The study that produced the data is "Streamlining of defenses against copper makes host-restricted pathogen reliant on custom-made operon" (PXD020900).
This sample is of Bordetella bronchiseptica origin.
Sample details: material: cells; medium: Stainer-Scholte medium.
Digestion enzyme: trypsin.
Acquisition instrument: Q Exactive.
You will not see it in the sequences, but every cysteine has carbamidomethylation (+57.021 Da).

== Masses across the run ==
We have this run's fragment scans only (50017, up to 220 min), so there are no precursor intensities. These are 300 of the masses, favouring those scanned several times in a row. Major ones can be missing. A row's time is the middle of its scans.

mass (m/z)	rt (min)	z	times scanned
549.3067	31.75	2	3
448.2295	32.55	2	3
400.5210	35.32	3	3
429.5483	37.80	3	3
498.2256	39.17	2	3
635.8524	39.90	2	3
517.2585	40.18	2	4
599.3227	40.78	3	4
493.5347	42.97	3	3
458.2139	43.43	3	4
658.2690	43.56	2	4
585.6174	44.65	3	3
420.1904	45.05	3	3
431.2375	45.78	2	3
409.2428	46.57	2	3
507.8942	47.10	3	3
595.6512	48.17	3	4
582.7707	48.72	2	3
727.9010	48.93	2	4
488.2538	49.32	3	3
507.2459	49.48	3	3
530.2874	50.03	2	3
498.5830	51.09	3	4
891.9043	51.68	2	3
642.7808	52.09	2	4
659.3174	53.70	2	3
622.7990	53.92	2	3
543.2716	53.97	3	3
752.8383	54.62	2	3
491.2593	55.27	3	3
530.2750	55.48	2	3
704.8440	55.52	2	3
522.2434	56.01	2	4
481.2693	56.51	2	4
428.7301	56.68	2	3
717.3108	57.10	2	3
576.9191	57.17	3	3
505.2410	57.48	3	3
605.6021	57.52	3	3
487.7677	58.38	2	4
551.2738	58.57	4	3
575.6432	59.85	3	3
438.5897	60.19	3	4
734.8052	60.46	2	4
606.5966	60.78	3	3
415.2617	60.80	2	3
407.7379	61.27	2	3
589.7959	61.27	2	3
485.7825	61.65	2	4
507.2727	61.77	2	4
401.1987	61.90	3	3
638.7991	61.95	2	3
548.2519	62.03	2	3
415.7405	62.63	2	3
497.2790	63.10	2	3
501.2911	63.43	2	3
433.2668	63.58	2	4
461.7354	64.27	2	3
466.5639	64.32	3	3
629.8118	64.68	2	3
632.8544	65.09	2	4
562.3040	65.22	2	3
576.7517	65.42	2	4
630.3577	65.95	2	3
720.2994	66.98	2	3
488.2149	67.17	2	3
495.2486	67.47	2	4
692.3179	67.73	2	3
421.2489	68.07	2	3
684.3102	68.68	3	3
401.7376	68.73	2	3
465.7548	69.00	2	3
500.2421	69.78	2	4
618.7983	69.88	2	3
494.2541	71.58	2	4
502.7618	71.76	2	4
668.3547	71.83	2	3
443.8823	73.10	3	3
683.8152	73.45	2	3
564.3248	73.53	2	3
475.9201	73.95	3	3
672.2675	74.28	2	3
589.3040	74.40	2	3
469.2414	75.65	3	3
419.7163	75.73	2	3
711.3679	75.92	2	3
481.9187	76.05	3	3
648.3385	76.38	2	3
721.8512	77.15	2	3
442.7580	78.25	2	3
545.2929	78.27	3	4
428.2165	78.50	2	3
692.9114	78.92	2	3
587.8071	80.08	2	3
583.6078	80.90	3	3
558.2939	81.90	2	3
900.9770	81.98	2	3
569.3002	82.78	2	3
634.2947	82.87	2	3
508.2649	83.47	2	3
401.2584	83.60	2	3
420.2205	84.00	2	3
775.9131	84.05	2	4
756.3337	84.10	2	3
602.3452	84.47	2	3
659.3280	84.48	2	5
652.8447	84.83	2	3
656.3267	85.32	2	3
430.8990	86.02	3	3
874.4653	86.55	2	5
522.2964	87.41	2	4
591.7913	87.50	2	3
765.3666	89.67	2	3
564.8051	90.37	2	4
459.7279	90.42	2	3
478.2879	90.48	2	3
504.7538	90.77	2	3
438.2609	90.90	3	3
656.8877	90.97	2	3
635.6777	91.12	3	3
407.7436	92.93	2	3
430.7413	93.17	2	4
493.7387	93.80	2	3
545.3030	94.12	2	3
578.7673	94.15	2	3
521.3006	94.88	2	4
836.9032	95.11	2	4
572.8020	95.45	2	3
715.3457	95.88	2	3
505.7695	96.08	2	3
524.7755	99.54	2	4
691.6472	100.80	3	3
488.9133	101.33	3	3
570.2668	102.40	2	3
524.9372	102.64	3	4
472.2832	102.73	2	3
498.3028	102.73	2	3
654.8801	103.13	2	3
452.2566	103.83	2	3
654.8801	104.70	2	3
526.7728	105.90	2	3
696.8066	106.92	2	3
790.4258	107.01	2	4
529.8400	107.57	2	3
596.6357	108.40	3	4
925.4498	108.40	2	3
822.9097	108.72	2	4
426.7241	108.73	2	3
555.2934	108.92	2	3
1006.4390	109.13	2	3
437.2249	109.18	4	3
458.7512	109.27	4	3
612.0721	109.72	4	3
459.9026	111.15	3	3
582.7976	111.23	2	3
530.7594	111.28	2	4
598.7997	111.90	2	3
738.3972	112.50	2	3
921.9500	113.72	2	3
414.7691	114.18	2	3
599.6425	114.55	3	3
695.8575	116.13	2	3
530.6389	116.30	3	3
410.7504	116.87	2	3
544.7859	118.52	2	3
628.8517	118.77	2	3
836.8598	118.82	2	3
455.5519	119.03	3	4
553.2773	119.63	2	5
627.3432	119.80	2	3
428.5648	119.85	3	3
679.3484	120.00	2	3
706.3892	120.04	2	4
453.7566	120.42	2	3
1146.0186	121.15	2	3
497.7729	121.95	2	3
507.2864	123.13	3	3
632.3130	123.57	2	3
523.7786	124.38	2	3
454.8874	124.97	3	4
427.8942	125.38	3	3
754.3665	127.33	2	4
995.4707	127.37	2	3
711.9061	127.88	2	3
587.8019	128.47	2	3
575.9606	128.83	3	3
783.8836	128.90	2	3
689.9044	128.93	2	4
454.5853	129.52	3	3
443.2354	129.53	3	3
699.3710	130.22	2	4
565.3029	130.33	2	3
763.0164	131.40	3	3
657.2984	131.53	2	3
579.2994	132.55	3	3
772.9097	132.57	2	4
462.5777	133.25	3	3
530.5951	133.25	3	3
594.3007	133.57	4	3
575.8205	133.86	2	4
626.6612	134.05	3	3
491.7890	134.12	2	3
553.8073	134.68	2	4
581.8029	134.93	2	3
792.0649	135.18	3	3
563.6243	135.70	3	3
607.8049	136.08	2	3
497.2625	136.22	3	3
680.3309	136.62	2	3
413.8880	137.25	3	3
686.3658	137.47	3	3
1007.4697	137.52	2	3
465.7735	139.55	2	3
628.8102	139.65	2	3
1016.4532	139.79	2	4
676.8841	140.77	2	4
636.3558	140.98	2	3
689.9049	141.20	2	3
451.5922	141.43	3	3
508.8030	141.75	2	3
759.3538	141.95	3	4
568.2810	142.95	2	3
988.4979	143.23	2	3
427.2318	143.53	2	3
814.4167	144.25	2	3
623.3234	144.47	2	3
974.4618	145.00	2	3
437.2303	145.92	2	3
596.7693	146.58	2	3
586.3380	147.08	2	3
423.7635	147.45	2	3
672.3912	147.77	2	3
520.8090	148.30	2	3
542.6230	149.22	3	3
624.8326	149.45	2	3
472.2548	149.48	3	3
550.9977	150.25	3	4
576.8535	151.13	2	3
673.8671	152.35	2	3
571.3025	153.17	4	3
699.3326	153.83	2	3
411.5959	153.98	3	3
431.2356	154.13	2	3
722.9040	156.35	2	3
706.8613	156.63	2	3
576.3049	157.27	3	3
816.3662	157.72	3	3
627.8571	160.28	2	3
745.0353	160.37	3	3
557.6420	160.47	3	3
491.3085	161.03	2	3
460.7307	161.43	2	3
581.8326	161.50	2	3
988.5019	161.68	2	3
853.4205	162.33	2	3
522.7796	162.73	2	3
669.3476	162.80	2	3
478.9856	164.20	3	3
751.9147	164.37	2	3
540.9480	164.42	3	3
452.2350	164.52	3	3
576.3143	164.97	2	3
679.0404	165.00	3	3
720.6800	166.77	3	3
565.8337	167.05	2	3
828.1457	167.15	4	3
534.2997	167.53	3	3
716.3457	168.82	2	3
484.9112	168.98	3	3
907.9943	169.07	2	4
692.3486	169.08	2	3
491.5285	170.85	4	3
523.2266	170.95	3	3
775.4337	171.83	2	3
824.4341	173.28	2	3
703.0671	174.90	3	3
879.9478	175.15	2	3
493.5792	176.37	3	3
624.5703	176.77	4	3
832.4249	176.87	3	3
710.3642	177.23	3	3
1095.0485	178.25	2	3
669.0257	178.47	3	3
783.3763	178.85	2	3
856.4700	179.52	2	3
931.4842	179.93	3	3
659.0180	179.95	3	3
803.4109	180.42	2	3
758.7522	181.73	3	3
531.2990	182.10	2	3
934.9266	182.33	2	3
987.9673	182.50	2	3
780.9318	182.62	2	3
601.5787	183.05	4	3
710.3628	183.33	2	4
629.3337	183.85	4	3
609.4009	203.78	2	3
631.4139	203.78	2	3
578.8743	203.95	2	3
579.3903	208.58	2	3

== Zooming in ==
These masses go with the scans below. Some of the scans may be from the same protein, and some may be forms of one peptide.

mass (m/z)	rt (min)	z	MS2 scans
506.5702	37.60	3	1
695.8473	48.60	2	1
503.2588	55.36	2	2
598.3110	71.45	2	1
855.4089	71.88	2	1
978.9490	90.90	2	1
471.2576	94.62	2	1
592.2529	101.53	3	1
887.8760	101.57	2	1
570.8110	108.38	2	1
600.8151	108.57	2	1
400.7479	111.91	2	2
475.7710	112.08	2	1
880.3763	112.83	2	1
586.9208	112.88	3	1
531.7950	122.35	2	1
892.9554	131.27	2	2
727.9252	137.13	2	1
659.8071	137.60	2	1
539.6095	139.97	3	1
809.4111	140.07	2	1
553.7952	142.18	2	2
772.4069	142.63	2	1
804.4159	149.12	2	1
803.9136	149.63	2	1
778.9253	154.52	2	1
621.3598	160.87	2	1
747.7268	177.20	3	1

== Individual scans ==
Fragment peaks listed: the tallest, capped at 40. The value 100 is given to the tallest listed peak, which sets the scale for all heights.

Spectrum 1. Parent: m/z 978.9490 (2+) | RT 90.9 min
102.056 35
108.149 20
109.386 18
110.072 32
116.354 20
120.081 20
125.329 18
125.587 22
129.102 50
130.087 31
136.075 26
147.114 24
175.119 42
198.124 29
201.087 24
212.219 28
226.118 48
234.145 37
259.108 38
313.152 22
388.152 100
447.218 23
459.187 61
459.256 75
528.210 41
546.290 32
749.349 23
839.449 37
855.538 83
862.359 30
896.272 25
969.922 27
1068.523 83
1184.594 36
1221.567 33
Fragment ions: none
Peptide call: no confident match

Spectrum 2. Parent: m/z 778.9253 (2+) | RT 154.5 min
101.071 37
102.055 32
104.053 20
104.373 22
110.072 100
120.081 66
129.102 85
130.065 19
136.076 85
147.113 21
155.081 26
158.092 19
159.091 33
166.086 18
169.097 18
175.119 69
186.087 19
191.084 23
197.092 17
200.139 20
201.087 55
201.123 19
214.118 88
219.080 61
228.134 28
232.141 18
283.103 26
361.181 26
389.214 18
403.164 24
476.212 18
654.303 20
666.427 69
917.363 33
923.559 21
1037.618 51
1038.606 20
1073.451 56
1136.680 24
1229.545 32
Fragment ions: 175.119 (y1), 666.427 (y6), 923.559 (y9), 1037.618 (y10), 1136.680 (y11), 219.080 (b2), 158.092 (y1-NH3), 155.081 (b2-CH4SO), 403.164 (b4-H2O), 191.084 (a2), 104.053 (imm. M)
Peptide call: M[+15.9949]ATTVNGSIPAPILR (fairly high)
Source protein: Copper resistance protein A (copA, A0ABR4RLY0)

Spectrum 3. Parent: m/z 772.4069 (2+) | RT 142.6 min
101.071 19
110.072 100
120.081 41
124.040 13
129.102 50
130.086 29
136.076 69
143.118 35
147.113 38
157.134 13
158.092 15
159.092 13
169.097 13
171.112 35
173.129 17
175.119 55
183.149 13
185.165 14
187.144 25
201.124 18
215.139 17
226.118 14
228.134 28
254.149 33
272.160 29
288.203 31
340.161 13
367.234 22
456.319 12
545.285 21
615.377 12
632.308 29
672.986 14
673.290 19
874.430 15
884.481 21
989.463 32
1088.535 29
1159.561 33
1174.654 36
Fragment ions: 175.119 (y1), 545.285 (y5), 632.308 (y6), 874.430 (y8), 989.463 (y9), 1088.535 (y10), 1159.561 (y11), 171.112 (b2), 272.160 (b3), 158.092 (y1-NH3), 254.149 (b3-H2O), 367.234 (b4-H2O), 143.118 (a2), 101.071 (imm. Q)
Peptide call: AVTIAVDELSGAQNR (high)
Source protein: Flp pilus assembly protein CpaB (cpaB_1, A0ABR4RCU8)

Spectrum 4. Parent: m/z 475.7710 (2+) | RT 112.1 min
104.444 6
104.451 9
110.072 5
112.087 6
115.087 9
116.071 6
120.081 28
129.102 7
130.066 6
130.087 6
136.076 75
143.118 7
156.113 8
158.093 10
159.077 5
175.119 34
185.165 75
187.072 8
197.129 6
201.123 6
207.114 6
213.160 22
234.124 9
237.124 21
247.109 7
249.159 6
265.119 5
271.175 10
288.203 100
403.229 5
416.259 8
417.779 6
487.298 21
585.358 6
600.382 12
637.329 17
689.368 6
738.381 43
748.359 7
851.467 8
Fragment ions: 175.119 (y1), 288.203 (y2), 403.229 (y3), 637.329 (y5), 738.381 (y6), 851.467 (y7), 213.160 (b2), 158.093 (y1-NH3), 271.175 (y2-NH3), 185.165 (a2), 159.077 (internal AD-CO), 187.072 (internal AD), 237.124 (internal TY-CO), 247.109 (internal TY-H2O), 265.119 (internal TY), 112.087 (imm. R-NH3), 136.076 (imm. Y)
Peptide call: VLTYADLR (high)
Source protein: Copper resistance protein A (copA, A0ABR4RLY0)

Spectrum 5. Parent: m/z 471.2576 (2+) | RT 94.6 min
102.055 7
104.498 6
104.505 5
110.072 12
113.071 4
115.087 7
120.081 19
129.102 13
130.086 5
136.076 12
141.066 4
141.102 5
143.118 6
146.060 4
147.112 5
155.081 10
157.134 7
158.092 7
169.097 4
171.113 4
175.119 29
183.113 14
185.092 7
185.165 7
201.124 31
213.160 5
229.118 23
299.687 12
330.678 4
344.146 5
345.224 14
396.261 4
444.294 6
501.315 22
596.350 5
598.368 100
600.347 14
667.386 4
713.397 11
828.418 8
Fragment ions: 175.119 (y1), 345.224 (y3), 444.294 (y4), 501.315 (y5), 598.368 (y6), 299.687 (y6 2+), 713.397 (y7), 828.418 (y8), 229.118 (b2), 344.146 (b3), 158.092 (y1-NH3), 201.124 (a2), 143.118 (internal GL-CO), 155.081 (internal PG), 171.113 (internal GL)
Peptide call: LDDPGVGLR (high)
Source protein: Copper resistance protein A (copA, A0ABR4RLY0)

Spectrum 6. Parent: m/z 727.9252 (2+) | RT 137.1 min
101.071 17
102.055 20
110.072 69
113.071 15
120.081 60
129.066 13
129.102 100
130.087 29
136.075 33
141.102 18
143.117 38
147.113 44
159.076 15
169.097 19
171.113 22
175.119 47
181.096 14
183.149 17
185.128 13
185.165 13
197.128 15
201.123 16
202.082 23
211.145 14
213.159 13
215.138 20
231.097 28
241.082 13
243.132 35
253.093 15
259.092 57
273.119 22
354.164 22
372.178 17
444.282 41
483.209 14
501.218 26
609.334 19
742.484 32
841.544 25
Fragment ions: none
Peptide call: no reliable match

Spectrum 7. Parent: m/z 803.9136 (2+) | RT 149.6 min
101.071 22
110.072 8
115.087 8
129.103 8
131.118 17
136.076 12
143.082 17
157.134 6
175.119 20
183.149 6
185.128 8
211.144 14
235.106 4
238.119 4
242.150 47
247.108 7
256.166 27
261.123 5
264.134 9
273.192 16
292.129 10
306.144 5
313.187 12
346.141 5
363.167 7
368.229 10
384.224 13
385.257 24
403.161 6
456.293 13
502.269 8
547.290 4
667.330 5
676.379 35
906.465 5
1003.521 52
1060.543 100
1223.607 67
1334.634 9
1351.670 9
Fragment ions: 175.119 (y1), 385.257 (y3), 456.293 (y4), 676.379 (y6), 906.465 (y8), 1003.521 (y9), 502.269 (y9 2+), 1060.543 (y10), 1223.607 (y11), 1351.670 (y12), 143.082 (b2), 256.166 (b3), 384.224 (b4), 547.290 (b5), 368.229 (y3-NH3), 1334.634 (y12-NH3), 667.330 (y12-H2O 2+), 115.087 (a2), 157.134 (internal AL-CO), 183.149 (internal PL-CO), 185.128 (internal AL), 211.144 (internal PL), 235.106 (internal YA), 242.150 (internal LQ), 264.134 (internal QY-CO), 292.129 (internal QY), 313.187 (internal ALQ), 101.071 (imm. Q), 136.076 (imm. Y)
Peptide call: AALQYGPTEGYAPLR (high)
Source protein: Aminotransferase, class I/II (L490_4954, A0ABR4RG70)

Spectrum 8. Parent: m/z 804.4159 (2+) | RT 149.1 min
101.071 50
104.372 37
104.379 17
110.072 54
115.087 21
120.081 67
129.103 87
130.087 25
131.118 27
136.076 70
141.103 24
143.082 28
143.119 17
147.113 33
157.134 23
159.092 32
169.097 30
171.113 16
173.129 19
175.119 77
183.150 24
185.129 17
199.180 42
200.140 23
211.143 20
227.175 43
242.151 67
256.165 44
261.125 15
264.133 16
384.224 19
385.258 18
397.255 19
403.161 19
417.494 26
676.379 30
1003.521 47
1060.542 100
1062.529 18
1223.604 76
Fragment ions: 175.119 (y1), 385.258 (y3), 676.379 (y6), 1003.521 (y9), 1060.542 (y10), 1223.604 (y11), 143.082 (b2), 256.165 (b3), 384.224 (b4), 115.087 (a2), 101.071 (imm. Q), 136.076 (imm. Y)
Peptide call: AALQYGPTEGYAPLR picked at isotope +1 (high)
Source protein: Aminotransferase, class I/II (L490_4954, A0ABR4RG70)

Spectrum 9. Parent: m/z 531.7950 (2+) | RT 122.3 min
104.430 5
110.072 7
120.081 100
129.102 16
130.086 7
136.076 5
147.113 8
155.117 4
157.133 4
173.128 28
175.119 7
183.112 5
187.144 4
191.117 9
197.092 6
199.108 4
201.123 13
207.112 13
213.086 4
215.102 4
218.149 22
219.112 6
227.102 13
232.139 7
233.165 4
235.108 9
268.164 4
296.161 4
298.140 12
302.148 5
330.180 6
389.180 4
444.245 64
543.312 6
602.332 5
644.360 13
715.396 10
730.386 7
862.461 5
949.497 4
Fragment ions: 147.113 (y1), 218.149 (y2), 444.245 (y4), 543.312 (y5), 644.360 (y6), 715.396 (y7), 862.461 (y8), 949.497 (y9), 201.123 (b2), 129.102 (y1-H2O), 130.086 (y1-NH3), 183.112 (b2-H2O), 330.180 (b3-H2O), 173.128 (a2), 191.117 (internal FA-CO), 199.108 (internal PE-CO), 207.112 (internal SF-CO), 219.112 (internal FA), 227.102 (internal PE), 235.108 (internal SF), 298.140 (internal PEA), 120.081 (imm. F)
Peptide call: LSFATVPEAK (high)
Source protein: Aminotransferase, class I/II (L490_4954, A0ABR4RG70)

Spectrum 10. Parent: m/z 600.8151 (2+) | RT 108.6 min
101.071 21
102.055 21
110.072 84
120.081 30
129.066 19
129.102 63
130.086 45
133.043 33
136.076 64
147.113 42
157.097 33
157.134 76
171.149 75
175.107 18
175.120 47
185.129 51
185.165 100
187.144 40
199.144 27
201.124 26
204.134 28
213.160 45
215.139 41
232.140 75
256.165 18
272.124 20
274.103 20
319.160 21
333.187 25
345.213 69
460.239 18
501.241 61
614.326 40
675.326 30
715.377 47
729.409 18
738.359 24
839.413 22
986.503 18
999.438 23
Fragment ions: 175.120 (y1), 232.140 (y2), 501.241 (y5), 614.326 (y6), 715.377 (y7), 157.097 (b2), 272.124 (b3), 129.102 (a2), 274.103 (internal GDT)
Peptide call: VGDTLTIGPDGR (high)
Source protein: sn-glycerol-3-phosphate import ATP-binding protein UgpC (ugpC, Q7WID6)

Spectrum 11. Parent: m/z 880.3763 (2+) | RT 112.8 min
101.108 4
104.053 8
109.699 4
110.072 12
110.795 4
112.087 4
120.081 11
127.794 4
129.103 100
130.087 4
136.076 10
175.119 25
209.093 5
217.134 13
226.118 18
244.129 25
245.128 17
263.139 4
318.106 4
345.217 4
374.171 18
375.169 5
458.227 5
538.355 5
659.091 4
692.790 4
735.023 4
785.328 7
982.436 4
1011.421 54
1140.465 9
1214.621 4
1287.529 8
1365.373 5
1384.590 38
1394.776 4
Fragment ions: 175.119 (y1), 785.328 (y6), 1011.421 (y8), 1140.465 (y9), 1287.529 (y10), 1384.590 (y11), 692.790 (y11 2+), 375.169 (b3), 374.171 (y3-NH3), 217.134 (internal PF-CO), 244.129 (internal DK), 245.128 (internal PF), 101.108 (imm. K), 104.053 (imm. M), 112.087 (imm. R-NH3), 120.081 (imm. F)
Peptide call: MDKPFEPECSFSER picked at isotope +1 (fairly high)
Source protein: Aminotransferase, class I/II (L490_4954, A0ABR4RG70)

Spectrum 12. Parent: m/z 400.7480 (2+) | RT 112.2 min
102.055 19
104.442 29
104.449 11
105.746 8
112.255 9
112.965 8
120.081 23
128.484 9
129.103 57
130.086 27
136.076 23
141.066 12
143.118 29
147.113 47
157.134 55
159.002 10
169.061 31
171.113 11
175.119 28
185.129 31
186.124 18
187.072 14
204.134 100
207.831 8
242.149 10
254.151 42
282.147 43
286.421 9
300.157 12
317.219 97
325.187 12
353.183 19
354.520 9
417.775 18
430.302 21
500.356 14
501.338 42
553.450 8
Fragment ions: 147.113 (y1), 204.134 (y2), 317.219 (y3), 430.302 (y4), 501.338 (y5), 187.072 (b2), 300.157 (b3), 129.103 (y1-H2O), 130.086 (y1-NH3), 186.124 (y2-H2O), 169.061 (b2-H2O), 282.147 (b3-H2O), 353.183 (b4-H2O), 102.055 (a1), 143.118 (internal GI-CO), 157.134 (internal IA-CO), 171.113 (internal GI), 185.129 (internal IA), 242.149 (internal GIA)
Peptide call: EGIAILGK (high)
Source protein: Aminotransferase, class I/II (L490_4954, A0ABR4RG70)

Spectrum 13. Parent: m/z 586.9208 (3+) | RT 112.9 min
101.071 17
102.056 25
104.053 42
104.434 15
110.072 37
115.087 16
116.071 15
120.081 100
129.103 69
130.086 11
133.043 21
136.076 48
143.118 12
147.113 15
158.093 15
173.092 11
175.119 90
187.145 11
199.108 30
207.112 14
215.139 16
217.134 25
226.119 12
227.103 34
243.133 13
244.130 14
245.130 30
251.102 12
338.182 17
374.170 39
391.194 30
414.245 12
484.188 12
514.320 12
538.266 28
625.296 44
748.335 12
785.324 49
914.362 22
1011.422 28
Fragment ions: 175.119 (y1), 391.194 (y3), 538.266 (y4), 625.296 (y5), 785.324 (y6), 914.362 (y7), 1011.422 (y8), 748.335 (b6), 158.093 (y1-NH3), 374.170 (y3-NH3), 199.108 (internal EP-CO), 217.134 (internal PF-CO), 227.103 (internal EP), 244.130 (internal DK), 245.130 (internal PF), 102.056 (imm. E), 104.053 (imm. M), 120.081 (imm. F), 133.043 (imm. C(cam))
Peptide call: MDKPFEPECSFSER (high)
Source protein: Aminotransferase, class I/II (L490_4954, A0ABR4RG70)

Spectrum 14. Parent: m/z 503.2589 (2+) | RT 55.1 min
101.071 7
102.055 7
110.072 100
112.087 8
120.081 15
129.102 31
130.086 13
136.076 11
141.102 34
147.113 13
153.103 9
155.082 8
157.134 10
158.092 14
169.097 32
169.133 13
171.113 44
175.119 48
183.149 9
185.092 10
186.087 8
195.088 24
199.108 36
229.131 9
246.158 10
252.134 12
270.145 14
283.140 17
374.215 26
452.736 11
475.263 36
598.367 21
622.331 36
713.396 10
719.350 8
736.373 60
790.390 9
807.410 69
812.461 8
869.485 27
Fragment ions: 175.119 (y1), 246.158 (y2), 374.215 (y4), 475.263 (y5), 622.331 (y6), 736.373 (y7), 807.410 (y8), 452.736 (y9 2+), 199.108 (b2), 270.145 (b3), 158.092 (y1-NH3), 229.131 (y2-NH3), 719.350 (y7-NH3), 790.390 (y8-NH3), 252.134 (b3-H2O), 171.113 (a2), 141.102 (internal PA-CO), 169.097 (internal PA), 186.087 (internal AN), 283.140 (internal PAN), 112.087 (imm. R-NH3), 120.081 (imm. F)
Peptide call: TPANFTGAAR (high)
Source protein: Copper resistance protein A (copA, A0ABR4RLY0)
Looks chimeric with: HGVDAPALAR/2 at m/z 503.78, with 195.088 (b2), 598.367 (y6), 713.396 (y7), 812.461 (y8), 869.485 (y9)

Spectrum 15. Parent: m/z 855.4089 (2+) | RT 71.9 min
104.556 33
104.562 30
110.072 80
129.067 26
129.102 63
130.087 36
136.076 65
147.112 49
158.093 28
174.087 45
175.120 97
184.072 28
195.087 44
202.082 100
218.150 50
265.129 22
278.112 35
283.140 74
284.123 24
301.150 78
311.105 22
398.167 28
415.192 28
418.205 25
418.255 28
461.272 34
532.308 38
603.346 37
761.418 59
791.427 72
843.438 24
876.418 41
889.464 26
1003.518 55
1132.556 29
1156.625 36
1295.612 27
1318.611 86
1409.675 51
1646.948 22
Fragment ions: 147.112 (y1), 218.150 (y2), 461.272 (y5), 532.308 (y6), 603.346 (y7), 761.418 (y9), 889.464 (y10), 1003.518 (y11), 1132.556 (y12), 1295.612 (y13), 1409.675 (y14), 202.082 (b2), 301.150 (b3), 415.192 (b4), 129.102 (y1-H2O), 130.087 (y1-NH3), 184.072 (b2-H2O), 283.140 (b3-H2O), 284.123 (b3-NH3), 398.167 (b4-NH3), 174.087 (a2), 129.067 (internal AG), 278.112 (internal NY), 136.076 (imm. Y)
Peptide call: NSVNYENQSAAAGSVAK (high)
Source protein: Sugar transport protein (BB2073, A0A0H3LRQ0)

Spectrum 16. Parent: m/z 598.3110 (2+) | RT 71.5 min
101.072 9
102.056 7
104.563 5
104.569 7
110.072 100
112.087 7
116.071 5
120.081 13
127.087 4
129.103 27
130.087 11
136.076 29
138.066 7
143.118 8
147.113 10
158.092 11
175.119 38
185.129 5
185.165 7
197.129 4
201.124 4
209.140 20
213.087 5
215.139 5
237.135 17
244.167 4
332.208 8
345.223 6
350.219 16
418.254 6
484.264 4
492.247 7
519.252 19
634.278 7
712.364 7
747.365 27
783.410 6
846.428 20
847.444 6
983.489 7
Fragment ions: none
Peptide call: unassigned
Several fragments fit a peptide of similar m/z: LVHVLDGTGER/2 at m/z 598.33, with 175.119 (y1), 350.219 (b3), 519.252 (y5), 634.278 (y6), 747.365 (y7), 846.428 (y8), 983.489 (y9)

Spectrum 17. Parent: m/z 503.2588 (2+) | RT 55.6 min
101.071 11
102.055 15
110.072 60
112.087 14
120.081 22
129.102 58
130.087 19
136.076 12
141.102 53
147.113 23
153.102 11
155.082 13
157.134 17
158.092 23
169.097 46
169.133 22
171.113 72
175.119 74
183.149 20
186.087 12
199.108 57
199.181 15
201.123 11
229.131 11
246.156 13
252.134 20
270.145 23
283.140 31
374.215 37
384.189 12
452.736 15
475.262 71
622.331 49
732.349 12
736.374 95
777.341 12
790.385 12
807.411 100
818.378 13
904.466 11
The same precursor as scan 14. The peaks in common include scan 14's y1, y2, y4, y5, y6, y7, y8 and y9 2+.
Fragment ions: 175.119 (y1), 246.156 (y2), 374.215 (y4), 475.262 (y5), 622.331 (y6), 736.374 (y7), 807.411 (y8), 904.466 (y9), 452.736 (y9 2+), 199.108 (b2), 270.145 (b3), 384.189 (b4), 158.092 (y1-NH3), 229.131 (y2-NH3), 790.385 (y8-NH3), 252.134 (b3-H2O), 171.113 (a2), 141.102 (internal PA-CO), 169.097 (internal PA), 186.087 (internal AN), 283.140 (internal PAN), 112.087 (imm. R-NH3), 120.081 (imm. F)
Peptide call: TPANFTGAAR (high)
Source protein: Copper resistance protein A (copA, A0ABR4RLY0)

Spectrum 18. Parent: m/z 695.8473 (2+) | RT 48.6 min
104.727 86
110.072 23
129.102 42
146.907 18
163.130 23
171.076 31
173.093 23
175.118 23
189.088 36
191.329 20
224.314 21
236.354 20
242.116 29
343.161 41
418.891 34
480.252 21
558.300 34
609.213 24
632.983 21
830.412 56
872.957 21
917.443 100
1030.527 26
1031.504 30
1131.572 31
Fragment ions: 175.118 (y1), 558.300 (y5), 830.412 (y8), 917.443 (y9), 1030.527 (y10), 1131.572 (y11), 189.088 (b2), 171.076 (b2-H2O), 242.116 (b3-H2O), 343.161 (b4-H2O), 173.093 (internal TA)
Peptide call: STATLSGQSPSAQR (high)
Source protein: Sugar transport protein (BB2073, A0A0H3LRQ0)

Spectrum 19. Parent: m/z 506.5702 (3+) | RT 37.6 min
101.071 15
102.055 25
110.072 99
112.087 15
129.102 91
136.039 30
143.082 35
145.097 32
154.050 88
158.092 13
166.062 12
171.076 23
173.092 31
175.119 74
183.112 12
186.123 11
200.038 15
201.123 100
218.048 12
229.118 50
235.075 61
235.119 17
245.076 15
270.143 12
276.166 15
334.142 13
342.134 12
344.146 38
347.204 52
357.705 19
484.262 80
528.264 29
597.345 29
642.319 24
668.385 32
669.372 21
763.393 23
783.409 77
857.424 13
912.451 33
Fragment ions: 175.119 (y1), 276.166 (y2), 357.705 (y6 2+), 528.264 (y9 2+), 642.319 (y11 2+), 235.075 (b2), 334.142 (b3), 158.092 (y1-NH3), 171.076 (b2-CH4SO), 270.143 (b3-CH4SO), 102.055 (imm. E), 112.087 (imm. R-NH3)
Peptide call: SM[+15.9949]VEPEDNRAPTR (high)
Source protein: Copper resistance protein A (copA, A0ABR4RLY0)

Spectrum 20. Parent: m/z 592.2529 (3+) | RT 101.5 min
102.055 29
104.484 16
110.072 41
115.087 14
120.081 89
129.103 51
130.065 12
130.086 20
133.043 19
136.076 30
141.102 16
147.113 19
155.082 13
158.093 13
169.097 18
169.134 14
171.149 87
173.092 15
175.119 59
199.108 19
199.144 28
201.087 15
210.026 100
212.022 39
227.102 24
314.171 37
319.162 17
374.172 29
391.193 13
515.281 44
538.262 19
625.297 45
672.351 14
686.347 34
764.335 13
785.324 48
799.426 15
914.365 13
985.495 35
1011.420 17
Against scan 13, the neutral mass is about 16.00 Da heavier. The peaks in common include that scan's y1, y3, y4, y5, y6, y7 and y8. Moved by the same mass: scan 13's b6 to 764.335.
Fragment ions: 175.119 (y1), 391.193 (y3), 538.262 (y4), 625.297 (y5), 785.324 (y6), 914.365 (y7), 1011.420 (y8), 764.335 (b6), 158.093 (y1-NH3), 374.172 (y3-NH3), 102.055 (imm. E), 120.081 (imm. F), 133.043 (imm. C(cam))
Peptide call: M[+15.9949]DKPFEPECSFSER (high)
Source protein: Aminotransferase, class I/II (L490_4954, A0ABR4RG70)

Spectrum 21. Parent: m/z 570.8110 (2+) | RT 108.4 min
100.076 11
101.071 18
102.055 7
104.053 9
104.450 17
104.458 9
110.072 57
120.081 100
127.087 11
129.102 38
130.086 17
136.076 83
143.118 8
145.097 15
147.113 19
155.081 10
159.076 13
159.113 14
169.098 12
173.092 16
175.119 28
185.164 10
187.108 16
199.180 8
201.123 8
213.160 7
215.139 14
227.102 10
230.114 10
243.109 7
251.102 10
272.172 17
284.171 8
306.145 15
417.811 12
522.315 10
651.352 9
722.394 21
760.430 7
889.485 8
Fragment ions: 175.119 (y1), 272.172 (y2), 522.315 (y4), 651.352 (y5), 722.394 (y6), 159.076 (b2), 306.145 (b3), 102.055 (imm. E), 110.072 (imm. H), 120.081 (imm. F)
Peptide call: TGFLAEHLPR (high)
Source protein: Aminotransferase, class I/II (L490_4954, A0ABR4RG70)

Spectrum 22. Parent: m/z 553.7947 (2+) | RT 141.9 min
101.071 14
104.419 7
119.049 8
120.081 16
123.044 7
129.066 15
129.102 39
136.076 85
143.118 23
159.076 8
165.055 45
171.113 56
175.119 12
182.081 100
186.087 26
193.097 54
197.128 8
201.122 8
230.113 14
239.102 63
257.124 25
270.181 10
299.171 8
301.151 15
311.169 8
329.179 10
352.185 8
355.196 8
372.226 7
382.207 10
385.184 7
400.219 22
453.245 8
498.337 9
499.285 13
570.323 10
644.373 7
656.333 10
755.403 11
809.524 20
Fragment ions: none
Peptide call: unassigned

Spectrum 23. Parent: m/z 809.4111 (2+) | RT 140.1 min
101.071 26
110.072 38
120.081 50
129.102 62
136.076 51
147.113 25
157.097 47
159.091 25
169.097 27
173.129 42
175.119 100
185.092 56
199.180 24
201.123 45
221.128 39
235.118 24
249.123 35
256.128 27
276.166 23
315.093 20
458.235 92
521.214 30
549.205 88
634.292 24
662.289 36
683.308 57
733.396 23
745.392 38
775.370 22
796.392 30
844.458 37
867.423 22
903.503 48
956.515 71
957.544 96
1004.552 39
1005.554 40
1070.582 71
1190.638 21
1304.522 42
Fragment ions: 175.119 (y1), 458.235 (y4), 733.396 (y6), 903.503 (y8), 1004.552 (y9), 1190.638 (y10), 185.092 (b2), 256.128 (b3), 157.097 (a2), 120.081 (imm. F), 159.091 (imm. W), 1005.554 (y9 iso1)
Peptide call: SPAGNWTGLFKPGER picked at isotope +1 (fairly high)
Source protein: Copper resistance protein A (copA, A0ABR4RLY0)

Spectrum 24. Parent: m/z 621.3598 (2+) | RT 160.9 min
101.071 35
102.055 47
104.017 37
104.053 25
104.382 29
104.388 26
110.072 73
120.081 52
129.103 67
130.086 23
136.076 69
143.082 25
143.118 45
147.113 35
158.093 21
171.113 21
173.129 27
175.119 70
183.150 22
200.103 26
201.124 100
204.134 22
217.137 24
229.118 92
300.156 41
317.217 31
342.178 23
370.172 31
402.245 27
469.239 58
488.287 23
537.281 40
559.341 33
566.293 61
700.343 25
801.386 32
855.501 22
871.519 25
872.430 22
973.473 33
Fragment ions: 147.113 (y1), 204.134 (y2), 317.217 (y3), 559.341 (y5), 871.519 (y8), 229.118 (b2), 300.156 (b3), 129.103 (y1-H2O), 130.086 (y1-NH3), 201.124 (a2), 342.178 (internal AAAQ), 101.071 (imm. Q), 102.055 (imm. E)
Peptide call: VEAAAQILELGK (high)
Source protein: sn-glycerol-3-phosphate import ATP-binding protein UgpC (ugpC, Q7WID6)

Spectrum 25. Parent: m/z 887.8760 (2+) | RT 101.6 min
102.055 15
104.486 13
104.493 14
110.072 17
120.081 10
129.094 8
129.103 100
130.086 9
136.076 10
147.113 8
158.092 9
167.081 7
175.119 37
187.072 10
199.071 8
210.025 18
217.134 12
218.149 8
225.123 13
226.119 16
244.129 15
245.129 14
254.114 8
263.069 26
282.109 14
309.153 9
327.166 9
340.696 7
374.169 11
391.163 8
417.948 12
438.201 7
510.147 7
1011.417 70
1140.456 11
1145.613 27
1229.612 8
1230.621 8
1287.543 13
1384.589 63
Fragment ions: 175.119 (y1), 1011.417 (y8), 1140.456 (y9), 1287.543 (y10), 1384.589 (y11), 263.069 (b2), 391.163 (b3), 158.092 (y1-NH3), 374.169 (y3-NH3), 199.071 (b2-CH4SO), 327.166 (b3-CH4SO), 102.055 (imm. E), 120.081 (imm. F)
Peptide call: M[+15.9949]DKPFEPECSFSER (fairly high)
Source protein: Aminotransferase, class I/II (L490_4954, A0ABR4RG70)

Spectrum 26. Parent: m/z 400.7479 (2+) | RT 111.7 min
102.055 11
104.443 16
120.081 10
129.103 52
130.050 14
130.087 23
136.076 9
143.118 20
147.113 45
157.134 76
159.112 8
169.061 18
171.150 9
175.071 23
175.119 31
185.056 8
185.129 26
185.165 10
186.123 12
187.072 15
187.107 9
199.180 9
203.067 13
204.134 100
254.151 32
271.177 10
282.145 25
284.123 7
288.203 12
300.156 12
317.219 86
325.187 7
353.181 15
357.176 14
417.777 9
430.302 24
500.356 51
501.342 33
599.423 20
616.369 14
The same precursor as scan 12. Shared peaks include that scan's b2, b3, y1, y2, y3, y4 and y5.
Fragment ions: 147.113 (y1), 204.134 (y2), 317.219 (y3), 430.302 (y4), 501.342 (y5), 187.072 (b2), 300.156 (b3), 129.103 (y1-H2O), 130.087 (y1-NH3), 186.123 (y2-H2O), 187.107 (y2-NH3), 169.061 (b2-H2O), 282.145 (b3-H2O), 353.181 (b4-H2O), 102.055 (a1), 157.134 (internal IA-CO), 185.129 (internal IA)
Peptide call: EGIAILGK (high)
Source protein: Aminotransferase, class I/II (L490_4954, A0ABR4RG70)

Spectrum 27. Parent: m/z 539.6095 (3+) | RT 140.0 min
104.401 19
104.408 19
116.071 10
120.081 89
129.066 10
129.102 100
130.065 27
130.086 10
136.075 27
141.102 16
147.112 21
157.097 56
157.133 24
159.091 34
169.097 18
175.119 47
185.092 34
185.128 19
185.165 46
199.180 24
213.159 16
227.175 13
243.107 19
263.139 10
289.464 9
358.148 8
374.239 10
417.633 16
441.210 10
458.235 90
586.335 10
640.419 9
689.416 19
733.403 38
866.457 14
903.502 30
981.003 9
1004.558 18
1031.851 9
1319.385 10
Fragment ions: 175.119 (y1), 458.235 (y4), 586.335 (y5), 733.403 (y6), 903.502 (y8), 1004.558 (y9), 185.092 (b2), 441.210 (y4-NH3), 157.097 (a2), 129.066 (internal AG), 141.102 (internal PA-CO), 169.097 (internal PA), 243.107 (internal AGN), 358.148 (internal GNW), 120.081 (imm. F), 159.091 (imm. W)
Peptide call: SPAGNWTGLFKPGER (high)
Source protein: Copper resistance protein A (copA, A0ABR4RLY0)

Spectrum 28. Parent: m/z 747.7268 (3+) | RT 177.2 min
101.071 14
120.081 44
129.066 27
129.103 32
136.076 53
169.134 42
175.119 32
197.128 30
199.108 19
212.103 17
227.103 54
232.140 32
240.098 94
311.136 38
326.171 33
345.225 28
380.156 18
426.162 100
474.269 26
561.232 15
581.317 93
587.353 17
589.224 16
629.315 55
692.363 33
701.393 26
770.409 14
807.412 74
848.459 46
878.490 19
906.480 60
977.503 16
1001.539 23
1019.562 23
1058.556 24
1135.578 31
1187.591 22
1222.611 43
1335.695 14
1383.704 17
Fragment ions: 175.119 (y1), 232.140 (y2), 345.225 (y3), 474.269 (y4), 587.353 (y5), 701.393 (y6), 848.459 (y7), 977.503 (y8), 1135.578 (y10), 1222.611 (y11), 1335.695 (y12), 581.317 (b6), 807.412 (b8), 906.480 (b9), 1019.562 (b10), 878.490 (a9), 129.066 (internal GA), 199.108 (internal PE-CO), 227.103 (internal PE), 326.171 (internal PEV), 101.071 (imm. Q), 120.081 (imm. F)
Peptide call: RPGAAQPEVLSGTEFNLEIGR (high)
Source protein: Copper resistance protein A (copA, A0ABR4RLY0)

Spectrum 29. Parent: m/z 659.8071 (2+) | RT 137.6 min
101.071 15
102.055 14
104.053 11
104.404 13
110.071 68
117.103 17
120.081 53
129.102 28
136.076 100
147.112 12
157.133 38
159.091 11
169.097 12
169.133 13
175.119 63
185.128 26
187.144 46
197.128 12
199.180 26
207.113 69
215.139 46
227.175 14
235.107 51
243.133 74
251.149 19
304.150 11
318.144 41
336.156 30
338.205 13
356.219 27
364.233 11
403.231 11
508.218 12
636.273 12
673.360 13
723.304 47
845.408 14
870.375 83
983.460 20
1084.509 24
Fragment ions: 175.119 (y1), 508.218 (y4), 636.273 (y5), 723.304 (y6), 870.375 (y7), 983.460 (y8), 1084.509 (y9), 235.107 (b2), 336.156 (b3), 318.144 (b3-H2O), 207.113 (a2), 187.144 (internal TI-CO), 197.128 (internal TI-H2O), 215.139 (internal TI), 101.071 (imm. Q), 104.053 (imm. M), 120.081 (imm. F), 136.076 (imm. Y)
Peptide call: AYTIFSQSMDR (high)
Source protein: Copper resistance protein A (copA, A0ABR4RLY0)

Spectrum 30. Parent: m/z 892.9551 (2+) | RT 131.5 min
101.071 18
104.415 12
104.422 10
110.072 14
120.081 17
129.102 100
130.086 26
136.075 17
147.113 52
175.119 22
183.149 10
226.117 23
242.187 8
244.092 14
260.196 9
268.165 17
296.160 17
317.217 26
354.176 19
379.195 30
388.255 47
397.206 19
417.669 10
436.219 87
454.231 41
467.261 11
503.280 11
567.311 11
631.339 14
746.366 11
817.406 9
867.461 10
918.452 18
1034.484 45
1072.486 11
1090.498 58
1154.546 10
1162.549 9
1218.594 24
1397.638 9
Fragment ions: none
Peptide call: unknown

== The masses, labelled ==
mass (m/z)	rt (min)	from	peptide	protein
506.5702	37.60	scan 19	SM[+15.9949]VEPEDNRAPTR	copA
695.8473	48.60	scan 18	STATLSGQSPSAQR	Sugar transport protein (A0A0H3LRQ0)
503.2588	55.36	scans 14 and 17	TPANFTGAAR	copA
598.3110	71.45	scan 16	unknown	-
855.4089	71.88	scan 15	NSVNYENQSAAAGSVAK	Sugar transport protein (A0A0H3LRQ0)
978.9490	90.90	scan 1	unknown	-
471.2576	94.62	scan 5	LDDPGVGLR	copA
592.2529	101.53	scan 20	M[+15.9949]DKPFEPECSFSER	Aminotransferase, class I/II (A0ABR4RG70)
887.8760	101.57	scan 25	M[+15.9949]DKPFEPECSFSER	Aminotransferase, class I/II (A0ABR4RG70)
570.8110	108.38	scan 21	TGFLAEHLPR	Aminotransferase, class I/II (A0ABR4RG70)
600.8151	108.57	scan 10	VGDTLTIGPDGR	ugpC
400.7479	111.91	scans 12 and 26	EGIAILGK	Aminotransferase, class I/II (A0ABR4RG70)
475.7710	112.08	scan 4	VLTYADLR	copA
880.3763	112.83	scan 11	MDKPFEPECSFSER picked at isotope +1	Aminotransferase, class I/II (A0ABR4RG70)
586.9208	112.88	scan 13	MDKPFEPECSFSER	Aminotransferase, class I/II (A0ABR4RG70)
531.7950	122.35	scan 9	LSFATVPEAK	Aminotransferase, class I/II (A0ABR4RG70)
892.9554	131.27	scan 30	unknown	-
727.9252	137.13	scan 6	unknown	-
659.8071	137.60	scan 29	AYTIFSQSMDR	copA
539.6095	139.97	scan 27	SPAGNWTGLFKPGER	copA
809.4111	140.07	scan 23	SPAGNWTGLFKPGER picked at isotope +1	copA
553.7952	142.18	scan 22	unknown	-
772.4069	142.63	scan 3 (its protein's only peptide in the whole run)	AVTIAVDELSGAQNR	Flp pilus assembly protein CpaB (A0ABR4RCU8) (rests on one peptide)
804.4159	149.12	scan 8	AALQYGPTEGYAPLR picked at isotope +1	Aminotransferase, class I/II (A0ABR4RG70)
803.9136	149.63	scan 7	AALQYGPTEGYAPLR	Aminotransferase, class I/II (A0ABR4RG70)
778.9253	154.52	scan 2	M[+15.9949]ATTVNGSIPAPILR	copA
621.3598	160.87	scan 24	VEAAAQILELGK	ugpC
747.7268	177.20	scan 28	RPGAAQPEVLSGTEFNLEIGR	copA

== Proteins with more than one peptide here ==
- Scans 2, 4, 5, 14, 17, 19, 23, 27, 28 and 29: 8 peptides of Copper resistance protein A (copA, A0ABR4RLY0). These scans cover residues 35-80, 256-270, 330-340, 437-445 and 451-471 of its 585 residues.
- Scans 7, 8, 9, 11, 12, 13, 20, 21, 25 and 26: 5 peptides of Aminotransferase, class I/II (L490_4954, A0ABR4RG70). These scans cover residues 11-24, 77-91, 298-307, 384-393 and 396-403 of its 409 residues.
- Scans 10 and 24: 2 peptides of sn-glycerol-3-phosphate import ATP-binding protein UgpC (ugpC, Q7WID6). These scans cover residues 115-126 and 334-345 of its 362 residues.
- Scans 15 and 18: 2 peptides of Sugar transport protein (BB2073, A0A0H3LRQ0). These scans cover residues 2-15 and 391-407 of its 558 residues.